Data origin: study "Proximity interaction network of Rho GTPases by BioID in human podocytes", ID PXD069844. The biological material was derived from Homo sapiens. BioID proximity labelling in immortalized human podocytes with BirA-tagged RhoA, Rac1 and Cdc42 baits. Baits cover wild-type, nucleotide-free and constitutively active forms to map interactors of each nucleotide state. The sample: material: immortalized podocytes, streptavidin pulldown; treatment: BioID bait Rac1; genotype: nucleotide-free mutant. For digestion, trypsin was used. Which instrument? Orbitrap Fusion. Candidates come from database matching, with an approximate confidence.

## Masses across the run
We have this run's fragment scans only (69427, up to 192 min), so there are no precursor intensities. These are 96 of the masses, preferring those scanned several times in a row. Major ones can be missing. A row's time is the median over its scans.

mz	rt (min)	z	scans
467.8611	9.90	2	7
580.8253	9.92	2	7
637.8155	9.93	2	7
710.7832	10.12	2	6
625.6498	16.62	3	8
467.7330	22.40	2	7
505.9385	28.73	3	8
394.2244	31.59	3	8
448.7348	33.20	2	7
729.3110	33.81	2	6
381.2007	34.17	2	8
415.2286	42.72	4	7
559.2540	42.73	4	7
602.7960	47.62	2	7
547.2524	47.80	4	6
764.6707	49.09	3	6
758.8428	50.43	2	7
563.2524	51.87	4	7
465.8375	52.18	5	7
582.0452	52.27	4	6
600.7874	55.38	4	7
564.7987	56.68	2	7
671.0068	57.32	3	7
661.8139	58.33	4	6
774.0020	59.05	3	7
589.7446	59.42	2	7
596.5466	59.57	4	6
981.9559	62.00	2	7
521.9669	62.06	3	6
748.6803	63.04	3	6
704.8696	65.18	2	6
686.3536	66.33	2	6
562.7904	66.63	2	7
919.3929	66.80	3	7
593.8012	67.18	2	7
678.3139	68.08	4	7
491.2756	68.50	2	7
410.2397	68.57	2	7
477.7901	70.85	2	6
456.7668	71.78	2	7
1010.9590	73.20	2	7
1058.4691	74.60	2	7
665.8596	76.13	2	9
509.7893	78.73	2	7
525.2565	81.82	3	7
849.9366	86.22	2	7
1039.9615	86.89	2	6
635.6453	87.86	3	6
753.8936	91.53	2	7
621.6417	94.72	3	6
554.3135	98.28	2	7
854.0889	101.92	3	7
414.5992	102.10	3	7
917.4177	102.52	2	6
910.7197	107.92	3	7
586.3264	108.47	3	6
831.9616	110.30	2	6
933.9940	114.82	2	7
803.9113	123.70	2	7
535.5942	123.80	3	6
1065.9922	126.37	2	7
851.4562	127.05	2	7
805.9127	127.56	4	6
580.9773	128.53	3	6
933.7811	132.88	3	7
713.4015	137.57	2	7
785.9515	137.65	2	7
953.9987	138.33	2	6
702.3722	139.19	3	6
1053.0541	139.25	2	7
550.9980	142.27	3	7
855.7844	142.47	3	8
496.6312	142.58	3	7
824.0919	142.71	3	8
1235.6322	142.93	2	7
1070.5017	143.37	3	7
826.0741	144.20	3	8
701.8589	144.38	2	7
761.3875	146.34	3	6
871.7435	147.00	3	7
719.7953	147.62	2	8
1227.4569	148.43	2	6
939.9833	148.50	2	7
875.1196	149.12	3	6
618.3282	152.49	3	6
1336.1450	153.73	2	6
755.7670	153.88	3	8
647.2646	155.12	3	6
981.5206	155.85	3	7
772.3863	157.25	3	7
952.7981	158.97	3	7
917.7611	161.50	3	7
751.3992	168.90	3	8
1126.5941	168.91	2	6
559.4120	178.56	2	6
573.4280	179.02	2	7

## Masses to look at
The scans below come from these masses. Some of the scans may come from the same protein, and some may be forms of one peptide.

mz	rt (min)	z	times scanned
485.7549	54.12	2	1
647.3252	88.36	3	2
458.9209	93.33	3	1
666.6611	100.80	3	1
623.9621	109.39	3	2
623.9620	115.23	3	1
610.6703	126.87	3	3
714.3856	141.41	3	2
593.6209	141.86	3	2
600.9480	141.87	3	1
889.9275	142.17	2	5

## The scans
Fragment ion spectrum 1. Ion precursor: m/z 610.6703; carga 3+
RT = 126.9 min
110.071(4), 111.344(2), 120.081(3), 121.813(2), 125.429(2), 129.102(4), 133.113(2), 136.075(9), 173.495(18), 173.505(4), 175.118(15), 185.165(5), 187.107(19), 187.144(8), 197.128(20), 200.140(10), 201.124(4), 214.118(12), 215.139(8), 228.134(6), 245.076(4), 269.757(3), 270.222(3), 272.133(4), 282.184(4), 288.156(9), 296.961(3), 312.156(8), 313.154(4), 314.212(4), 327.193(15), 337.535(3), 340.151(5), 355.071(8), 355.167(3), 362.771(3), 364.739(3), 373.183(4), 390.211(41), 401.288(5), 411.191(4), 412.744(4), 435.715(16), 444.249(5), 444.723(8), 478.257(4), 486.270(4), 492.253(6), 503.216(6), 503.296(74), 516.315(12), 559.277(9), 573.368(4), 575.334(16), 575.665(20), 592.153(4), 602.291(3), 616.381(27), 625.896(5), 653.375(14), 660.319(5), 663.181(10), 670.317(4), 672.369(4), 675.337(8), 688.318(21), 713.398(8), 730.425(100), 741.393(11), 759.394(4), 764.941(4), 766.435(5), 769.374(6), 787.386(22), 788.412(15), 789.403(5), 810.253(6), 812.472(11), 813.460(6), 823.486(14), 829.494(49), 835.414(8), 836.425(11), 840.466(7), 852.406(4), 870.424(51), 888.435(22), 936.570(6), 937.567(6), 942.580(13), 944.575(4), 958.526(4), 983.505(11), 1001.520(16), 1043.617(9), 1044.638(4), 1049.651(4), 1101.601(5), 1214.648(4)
Peak identities:
y1 175.12
int. TI-CO 187.14
int. TI-H2O 197.13
int. NI-CO 200.14
int. VT 201.12
int. VN 214.12
int. TI 215.14
int. NI 228.13
int. DE 245.08
y2-NH3 272.13
b2 288.16
int. VTI 314.21
y3-NH3 373.18
y3 390.21
b8-H2O++ 435.72
b4 444.25
b8++ 444.72
y4-NH3 486.27
b9-H2O++ 492.25
y4 503.30
b5 559.28
y5 616.38
a6 660.32
b6 688.32
y6-NH3 713.40
y6 730.43
a7 759.39
b7-H2O 769.37
b7 787.39
y7-NH3 812.47
y7 829.49
b8-H2O 870.42
b8 888.44
y8 942.58
b9-H2O 983.51
b9 1001.52
y9 1043.62
What it could be:
1) TK[Carboxymethyl]GVDEVTIVNILTNR (leaning)
Source protein: Annexin A2 (ANXA2, P07355), if the peptide is right

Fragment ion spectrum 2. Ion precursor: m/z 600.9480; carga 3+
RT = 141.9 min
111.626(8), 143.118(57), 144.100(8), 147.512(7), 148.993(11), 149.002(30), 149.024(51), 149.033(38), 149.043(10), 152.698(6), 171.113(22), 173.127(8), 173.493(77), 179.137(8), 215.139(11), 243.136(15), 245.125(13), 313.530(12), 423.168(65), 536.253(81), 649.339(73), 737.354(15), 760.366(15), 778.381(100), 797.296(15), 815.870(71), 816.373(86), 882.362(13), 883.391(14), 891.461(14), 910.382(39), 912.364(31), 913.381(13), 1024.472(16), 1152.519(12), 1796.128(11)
Peak identities:
a2 143.12
b2 171.11
int. IE-CO 215.14
int. IE 243.14
y2-NH3 245.13
y3 423.17
y4 536.25
y5 649.34
y6-H2O 760.37
y6 778.38
b8 797.30
y14++ 815.87
y14++ isotope 816.37
y7 891.46
b9 910.38
b11 1152.52
What it could be:
1) GLGTDEDSLIEIIC[Carboxymethyl]SR plus a sodium ion in place of a proton (+21.982 Da), site not determined (tentative)
Source protein: Annexin A2 (ANXA2, P07355) (or a close relative), if the peptide is right

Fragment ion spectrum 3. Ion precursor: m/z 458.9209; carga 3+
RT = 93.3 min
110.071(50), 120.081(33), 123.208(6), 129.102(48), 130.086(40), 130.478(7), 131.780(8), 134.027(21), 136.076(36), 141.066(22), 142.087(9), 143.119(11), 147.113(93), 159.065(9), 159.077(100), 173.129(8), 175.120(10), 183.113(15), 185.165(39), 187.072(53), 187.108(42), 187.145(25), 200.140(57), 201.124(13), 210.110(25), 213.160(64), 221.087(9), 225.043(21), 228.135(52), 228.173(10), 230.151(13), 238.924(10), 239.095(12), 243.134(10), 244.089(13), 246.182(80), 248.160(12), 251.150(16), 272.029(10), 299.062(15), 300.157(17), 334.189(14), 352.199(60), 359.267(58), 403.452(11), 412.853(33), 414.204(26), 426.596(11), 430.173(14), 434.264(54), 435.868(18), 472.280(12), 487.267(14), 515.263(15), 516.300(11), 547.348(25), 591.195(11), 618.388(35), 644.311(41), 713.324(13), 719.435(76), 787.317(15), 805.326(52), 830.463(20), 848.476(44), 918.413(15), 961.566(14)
Peak identities:
y1-H2O 129.10
y1-NH3 130.09
y1 147.11
a2 159.08
b2 187.07
y2-H2O 230.15
y2 248.16
b3 300.16
b4 414.20
y3 434.26
y8-H2O++ 472.28
y4 547.35
y5 618.39
y6 719.44
y7-H2O 830.46
y7 848.48
y8 961.57
What it could be:
1) DALNIETAIK[Carboxymethyl]TK (leaning)
Source protein: Annexin A2 (ANXA2, P07355) (or a close relative), if the peptide is right

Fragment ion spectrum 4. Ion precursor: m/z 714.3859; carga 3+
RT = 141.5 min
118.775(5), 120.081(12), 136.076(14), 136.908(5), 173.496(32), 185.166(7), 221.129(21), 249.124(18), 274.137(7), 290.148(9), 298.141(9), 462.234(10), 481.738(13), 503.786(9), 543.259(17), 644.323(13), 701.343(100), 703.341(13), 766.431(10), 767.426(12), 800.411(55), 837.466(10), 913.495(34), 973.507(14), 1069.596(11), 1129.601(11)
Peak identities:
imm. F 120.08
a2 221.13
b2 249.12
y2 290.15
int. PAE 298.14
b4 462.23
y3 644.32
y4 701.34
y5 800.41
y6 913.50
b9 973.51
y8 1069.60
b11 1129.60
What it could be:
1) TFVNITPAEVGVLVGK[Biotin]DR (fairly confident)
Source protein: Profilin-1 (PFN1, P07737)

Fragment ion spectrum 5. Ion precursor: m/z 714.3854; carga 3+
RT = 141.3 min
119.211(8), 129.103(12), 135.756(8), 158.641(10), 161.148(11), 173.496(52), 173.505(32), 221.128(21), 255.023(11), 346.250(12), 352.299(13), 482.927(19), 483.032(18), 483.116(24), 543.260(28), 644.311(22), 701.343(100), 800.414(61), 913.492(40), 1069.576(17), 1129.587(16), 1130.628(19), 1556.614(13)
Peak identities:
a2 221.13
y3 644.31
y4 701.34
y5 800.41
y6 913.49
y8 1069.58
b11 1129.59
What it could be:
1) TFVNITPAEVGVLVGK[Biotin]DR (tentative)
Source protein: Profilin-1 (PFN1, P07737), if the peptide is right

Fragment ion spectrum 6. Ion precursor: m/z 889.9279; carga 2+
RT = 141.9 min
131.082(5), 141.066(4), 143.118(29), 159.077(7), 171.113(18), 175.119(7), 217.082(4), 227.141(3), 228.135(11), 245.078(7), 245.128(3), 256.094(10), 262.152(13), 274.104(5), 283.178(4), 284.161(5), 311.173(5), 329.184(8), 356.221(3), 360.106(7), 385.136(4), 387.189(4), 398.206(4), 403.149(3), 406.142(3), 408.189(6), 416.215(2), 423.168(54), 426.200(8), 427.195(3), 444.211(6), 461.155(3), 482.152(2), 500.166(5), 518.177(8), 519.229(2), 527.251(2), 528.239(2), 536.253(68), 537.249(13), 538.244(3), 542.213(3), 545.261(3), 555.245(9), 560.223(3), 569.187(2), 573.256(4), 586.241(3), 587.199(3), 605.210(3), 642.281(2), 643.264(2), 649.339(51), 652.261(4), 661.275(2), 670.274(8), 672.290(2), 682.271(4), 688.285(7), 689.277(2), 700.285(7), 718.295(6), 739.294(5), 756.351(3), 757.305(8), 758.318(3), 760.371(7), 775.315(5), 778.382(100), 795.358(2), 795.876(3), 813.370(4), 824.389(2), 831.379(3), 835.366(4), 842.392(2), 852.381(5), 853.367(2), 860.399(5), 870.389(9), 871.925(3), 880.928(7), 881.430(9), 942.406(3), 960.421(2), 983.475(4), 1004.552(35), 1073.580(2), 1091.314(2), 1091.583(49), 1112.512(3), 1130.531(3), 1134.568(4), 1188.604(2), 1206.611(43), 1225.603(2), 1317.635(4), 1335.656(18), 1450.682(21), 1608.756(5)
Peak identities:
int. GT-CO 131.08
int. GT-H2O 141.07
a2 143.12
int. GT 159.08
b2 171.11
y1 175.12
int. TD 217.08
b3 228.14
int. DE 245.08
y2-NH3 245.13
int. GTD-H2O 256.09
y2 262.15
int. GTD 274.10
b4-H2O 311.17
b4 329.18
int. LIE 356.22
int. DED 360.11
int. LGTD 387.19
int. GTDE 403.15
y3-NH3 406.14
a5 416.22
y3 423.17
b5-H2O 426.20
b5 444.21
int. TDED 461.16
y4-NH3 519.23
y4 536.25
a6 545.26
b6-H2O 555.25
b6 573.26
y5 649.34
b7-H2O 670.27
b7 688.29
b8-H2O 757.31
y6-H2O 760.37
b8 775.32
y6 778.38
y14-H2O++ 795.88
b9-H2O 870.39
p-H2O++ 880.93
p-H2O++ isotope 881.43
b10-H2O 983.48
y8 1004.55
y9-H2O 1073.58
y9 1091.58
b11-H2O 1112.51
b11 1130.53
y10-H2O 1188.60
y10 1206.61
b12-H2O 1225.60
y11-H2O 1317.64
y11 1335.66
y12 1450.68
y14 1608.76
What it could be:
1) GLGTDEDSLIEIIC[Carboxymethyl]SR (confident)
Source protein: Annexin A2 (ANXA2, P07355) (or a close relative)

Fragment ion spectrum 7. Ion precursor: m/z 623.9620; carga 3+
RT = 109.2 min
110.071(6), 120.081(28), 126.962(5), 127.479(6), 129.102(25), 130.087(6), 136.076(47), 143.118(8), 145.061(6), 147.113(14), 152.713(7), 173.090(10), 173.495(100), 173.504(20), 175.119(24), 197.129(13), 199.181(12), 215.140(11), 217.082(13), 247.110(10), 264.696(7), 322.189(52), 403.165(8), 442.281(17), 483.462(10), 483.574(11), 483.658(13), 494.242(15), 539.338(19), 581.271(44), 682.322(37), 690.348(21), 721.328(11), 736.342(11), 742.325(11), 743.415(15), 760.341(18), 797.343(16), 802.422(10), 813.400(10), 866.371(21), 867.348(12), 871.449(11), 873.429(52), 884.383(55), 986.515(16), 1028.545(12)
Peak identities:
imm. F 120.08
int. SG 145.06
y1 175.12
b2 217.08
y2 322.19
y4 494.24
y5 581.27
y6 682.32
b6-H2O 742.33
b6 760.34
y7 797.34
y8-H2O 866.37
y8-NH3 867.35
b7 873.43
y8 884.38
b8 986.52
What it could be:
1) TDLEK[Carboxymethyl]DIISDTSGDFR (leaning)
Source protein: Annexin A2 (ANXA2, P07355) (or a close relative), if the peptide is right

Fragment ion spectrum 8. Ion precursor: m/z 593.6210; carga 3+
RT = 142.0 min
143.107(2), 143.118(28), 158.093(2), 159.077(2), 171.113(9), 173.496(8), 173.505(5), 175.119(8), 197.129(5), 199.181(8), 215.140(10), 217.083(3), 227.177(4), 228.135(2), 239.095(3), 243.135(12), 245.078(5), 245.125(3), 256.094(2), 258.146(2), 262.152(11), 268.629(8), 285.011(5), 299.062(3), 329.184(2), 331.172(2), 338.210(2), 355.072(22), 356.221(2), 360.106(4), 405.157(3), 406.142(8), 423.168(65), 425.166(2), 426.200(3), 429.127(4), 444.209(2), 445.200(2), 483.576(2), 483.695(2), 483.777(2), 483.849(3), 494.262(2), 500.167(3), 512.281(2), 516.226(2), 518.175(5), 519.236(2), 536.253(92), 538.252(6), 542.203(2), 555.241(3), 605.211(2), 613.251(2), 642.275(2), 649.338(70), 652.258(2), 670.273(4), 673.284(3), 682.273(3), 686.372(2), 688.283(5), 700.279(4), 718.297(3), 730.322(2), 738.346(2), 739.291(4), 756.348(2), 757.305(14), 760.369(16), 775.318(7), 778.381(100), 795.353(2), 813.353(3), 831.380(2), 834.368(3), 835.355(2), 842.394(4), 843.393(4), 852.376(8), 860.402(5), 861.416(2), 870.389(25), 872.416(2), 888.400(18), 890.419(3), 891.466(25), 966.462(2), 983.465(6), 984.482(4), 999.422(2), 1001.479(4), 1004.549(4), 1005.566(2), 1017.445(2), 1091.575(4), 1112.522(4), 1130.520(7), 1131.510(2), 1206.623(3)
The same neutral mass as scan 6, in a different charge state and at about the same time. Shared peaks include scan 6's y2, y3, y4, y5, y6, y8, y9 and y10.
Peak identities:
a2 143.12
y1-NH3 158.09
int. GT 159.08
b2 171.11
y1 175.12
int. LI-CO 199.18
int. IE-CO 215.14
int. TD 217.08
int. LI 227.18
b3 228.14
int. IE 243.14
int. DE 245.08
y2-NH3 245.13
y2 262.15
y4++ 268.63
b4 329.18
int. LIE-H2O 338.21
int. LIE 356.22
int. DED 360.11
y3-H2O 405.16
y3-NH3 406.14
y3 423.17
b5-H2O 426.20
b5 444.21
y8-NH3++ 494.26
y4 536.25
b6-H2O 555.24
y5 649.34
b7-H2O 670.27
b7 688.28
b8-H2O 757.31
y6-H2O 760.37
b8 775.32
y6 778.38
a9 860.40
y15++ 861.42
b9-H2O 870.39
b9 888.40
y7 891.47
b10-H2O 983.47
b10 1001.48
y8 1004.55
y9 1091.58
b11-H2O 1112.52
b11 1130.52
y10 1206.62
What it could be:
1) GLGTDEDSLIEIIC[Carboxymethyl]SR (confident)
Source protein: Annexin A2 (ANXA2, P07355) (or a close relative)

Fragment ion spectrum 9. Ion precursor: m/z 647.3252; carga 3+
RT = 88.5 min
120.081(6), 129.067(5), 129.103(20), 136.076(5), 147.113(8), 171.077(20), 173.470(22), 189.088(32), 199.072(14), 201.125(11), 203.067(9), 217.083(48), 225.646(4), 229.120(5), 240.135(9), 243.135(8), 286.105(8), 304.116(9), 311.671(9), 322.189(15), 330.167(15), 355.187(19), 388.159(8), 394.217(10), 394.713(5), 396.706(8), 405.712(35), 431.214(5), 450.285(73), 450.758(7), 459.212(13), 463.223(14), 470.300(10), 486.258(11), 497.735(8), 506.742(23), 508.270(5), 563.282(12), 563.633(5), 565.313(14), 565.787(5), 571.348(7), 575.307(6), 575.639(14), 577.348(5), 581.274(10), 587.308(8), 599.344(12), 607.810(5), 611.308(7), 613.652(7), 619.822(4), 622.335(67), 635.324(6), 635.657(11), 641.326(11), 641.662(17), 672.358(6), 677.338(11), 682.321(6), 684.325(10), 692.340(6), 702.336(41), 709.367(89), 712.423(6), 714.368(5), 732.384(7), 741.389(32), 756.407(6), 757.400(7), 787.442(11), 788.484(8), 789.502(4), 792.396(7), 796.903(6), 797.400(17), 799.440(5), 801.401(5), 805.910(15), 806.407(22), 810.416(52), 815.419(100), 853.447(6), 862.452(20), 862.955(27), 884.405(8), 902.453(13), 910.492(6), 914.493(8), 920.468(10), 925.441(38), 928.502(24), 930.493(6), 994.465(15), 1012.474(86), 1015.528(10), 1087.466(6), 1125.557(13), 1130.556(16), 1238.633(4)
Peak identities:
imm. F 120.08
y1-H2O 129.10
y1 147.11
a2 189.09
b2-H2O 199.07
int. IS 201.13
int. SD 203.07
b2 217.08
y3++ 225.65
int. DL 229.12
int. LE 243.14
int. SDT-H2O 286.11
int. SDT 304.12
y5++ 311.67
b3 330.17
y6++ 355.19
y7-H2O++ 396.71
y7++ 405.71
a4 431.21
y3 450.29
b4 459.21
y8++ 463.22
int. KDII 470.30
int. DLEK 486.26
y9-H2O++ 497.74
y9++ 506.74
b9++ 508.27
y10++ 563.28
y4 565.31
b10++ 565.79
y15+++ 575.31
b5 587.31
y11-NH3++ 611.31
y11++ 619.82
y5 622.34
p-H2O+++ 641.33
p-NH3+++ 641.66
y12++ 677.34
b6-H2O 684.33
y6-NH3 692.34
b6 702.34
y6 709.37
y13-H2O++ 732.38
y13++ 741.39
y7-H2O 792.40
y14-H2O++ 796.90
b7-H2O 797.40
y14++ 805.91
y14++ isotope 806.41
y7 810.42
b7 815.42
y15-H2O++ 853.45
y15++ 862.45
y15++ isotope 862.96
b8-H2O 910.49
y8 925.44
b8 928.50
y9-H2O 994.47
y9 1012.47
b9 1015.53
y10 1125.56
b10 1130.56
y11 1238.63
What it could be:
1) TDLEKDIISDTSGDFRK (confident)
Source protein: Annexin A2 (ANXA2, P07355) (or a close relative)

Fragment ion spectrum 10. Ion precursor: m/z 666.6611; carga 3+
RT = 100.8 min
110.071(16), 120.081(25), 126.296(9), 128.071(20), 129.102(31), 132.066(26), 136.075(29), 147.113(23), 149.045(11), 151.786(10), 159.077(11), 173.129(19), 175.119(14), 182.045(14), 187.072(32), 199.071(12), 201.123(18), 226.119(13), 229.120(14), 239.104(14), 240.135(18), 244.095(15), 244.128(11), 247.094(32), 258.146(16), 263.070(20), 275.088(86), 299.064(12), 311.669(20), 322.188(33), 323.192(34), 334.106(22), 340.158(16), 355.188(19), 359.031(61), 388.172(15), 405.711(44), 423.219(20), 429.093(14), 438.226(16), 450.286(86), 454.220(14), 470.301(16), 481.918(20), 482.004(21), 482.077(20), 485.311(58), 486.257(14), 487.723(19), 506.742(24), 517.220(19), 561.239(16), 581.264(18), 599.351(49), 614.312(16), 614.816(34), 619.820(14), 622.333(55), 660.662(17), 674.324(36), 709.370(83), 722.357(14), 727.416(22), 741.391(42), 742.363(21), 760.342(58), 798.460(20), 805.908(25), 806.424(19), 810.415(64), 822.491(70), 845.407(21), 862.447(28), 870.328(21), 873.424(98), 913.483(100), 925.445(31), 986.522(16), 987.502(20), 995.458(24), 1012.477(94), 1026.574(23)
Peak identities: none
What it could be: unassigned

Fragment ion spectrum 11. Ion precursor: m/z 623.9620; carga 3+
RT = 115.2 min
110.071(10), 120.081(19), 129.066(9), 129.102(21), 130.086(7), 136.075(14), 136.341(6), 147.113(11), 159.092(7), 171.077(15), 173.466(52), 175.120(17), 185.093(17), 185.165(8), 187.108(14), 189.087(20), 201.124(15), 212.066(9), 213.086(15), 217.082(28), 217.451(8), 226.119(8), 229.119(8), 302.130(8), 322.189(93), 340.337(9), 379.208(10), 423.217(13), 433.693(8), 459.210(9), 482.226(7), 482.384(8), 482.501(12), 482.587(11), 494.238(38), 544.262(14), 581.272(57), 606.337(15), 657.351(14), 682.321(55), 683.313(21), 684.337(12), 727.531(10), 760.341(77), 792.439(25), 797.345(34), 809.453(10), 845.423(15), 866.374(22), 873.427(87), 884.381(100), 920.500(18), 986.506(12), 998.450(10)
Peak identities:
imm. F 120.08
y1 175.12
a2 189.09
int. IS 201.12
b2 217.08
int. DL 229.12
y2 322.19
y8-H2O++ 433.69
b4 459.21
y4 494.24
int. DLEK[Carboxymethyl] 544.26
y5 581.27
y6 682.32
b6 760.34
y7 797.35
a7 845.42
y8-H2O 866.37
b7 873.43
y8 884.38
b8 986.51
What it could be:
1) TDLEK[Carboxymethyl]DIISDTSGDFR (leaning)
Source protein: Annexin A2 (ANXA2, P07355) (or a close relative), if the peptide is right

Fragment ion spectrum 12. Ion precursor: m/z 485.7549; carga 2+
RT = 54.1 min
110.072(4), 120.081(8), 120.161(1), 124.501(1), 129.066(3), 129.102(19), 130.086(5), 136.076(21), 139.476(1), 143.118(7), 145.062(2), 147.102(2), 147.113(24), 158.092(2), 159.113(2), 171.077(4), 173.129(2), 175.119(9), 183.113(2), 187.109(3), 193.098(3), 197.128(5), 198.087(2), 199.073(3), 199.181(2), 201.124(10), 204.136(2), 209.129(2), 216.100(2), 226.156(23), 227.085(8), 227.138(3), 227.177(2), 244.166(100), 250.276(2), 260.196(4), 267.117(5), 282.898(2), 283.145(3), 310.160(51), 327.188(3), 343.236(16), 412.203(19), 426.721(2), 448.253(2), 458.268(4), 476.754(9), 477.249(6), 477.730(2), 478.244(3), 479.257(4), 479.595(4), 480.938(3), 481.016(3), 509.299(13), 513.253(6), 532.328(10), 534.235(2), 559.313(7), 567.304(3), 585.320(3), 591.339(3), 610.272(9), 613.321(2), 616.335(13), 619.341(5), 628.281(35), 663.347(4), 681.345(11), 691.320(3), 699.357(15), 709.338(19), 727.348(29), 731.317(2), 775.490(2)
Peak identities:
y1-H2O 129.10
y1-NH3 130.09
y1 147.11
int. VP 197.13
y2-H2O 226.16
y2-NH3 227.14
y2 244.17
a1 327.19
y3 343.24
b2 412.20
y4 458.27
p-H2O++ 476.75
p-NH3++ 477.25
b3 513.25
y5 559.31
b4-H2O 610.27
y6 616.34
b4 628.28
a5 699.36
b5-H2O 709.34
b5 727.35
What it could be:
1) K[Biotin]GTDVPK (fairly confident)
Source protein: Annexin A2 (ANXA2, P07355) (or a close relative)

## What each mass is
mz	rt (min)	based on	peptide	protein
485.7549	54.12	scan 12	K[Biotin]GTDVPK	ANXA2 (or a close relative)
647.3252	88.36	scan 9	TDLEKDIISDTSGDFRK	ANXA2 (or a close relative)
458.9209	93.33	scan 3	DALNIETAIK[Carboxymethyl]TK (uncertain)	ANXA2 (or a close relative), if the peptide is right
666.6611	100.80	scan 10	unknown	-
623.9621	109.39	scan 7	TDLEK[Carboxymethyl]DIISDTSGDFR (uncertain)	ANXA2 (or a close relative), if the peptide is right
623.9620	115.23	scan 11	TDLEK[Carboxymethyl]DIISDTSGDFR (uncertain)	ANXA2 (or a close relative), if the peptide is right
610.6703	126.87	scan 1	TK[Carboxymethyl]GVDEVTIVNILTNR (uncertain)	ANXA2, if the peptide is right
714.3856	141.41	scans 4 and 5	TFVNITPAEVGVLVGK[Biotin]DR	PFN1
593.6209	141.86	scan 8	GLGTDEDSLIEIIC[Carboxymethyl]SR	ANXA2 (or a close relative)
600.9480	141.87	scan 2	GLGTDEDSLIEIIC[Carboxymethyl]SR plus a sodium ion in place of a proton (+21.982 Da), site not determined (only a guess)	ANXA2 (or a close relative), if the peptide is right
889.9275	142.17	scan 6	GLGTDEDSLIEIIC[Carboxymethyl]SR	ANXA2 (or a close relative)

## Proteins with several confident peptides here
- Scans 6, 8, 9 and 12: 3 peptides of Annexin A2 (ANXA2, P07355). These scans cover residues 120-135, 153-169 and 206-212 of its 339 residues. Each could also come from a close relative. Scans 1, 2, 3, 7 and 11 may belong here too.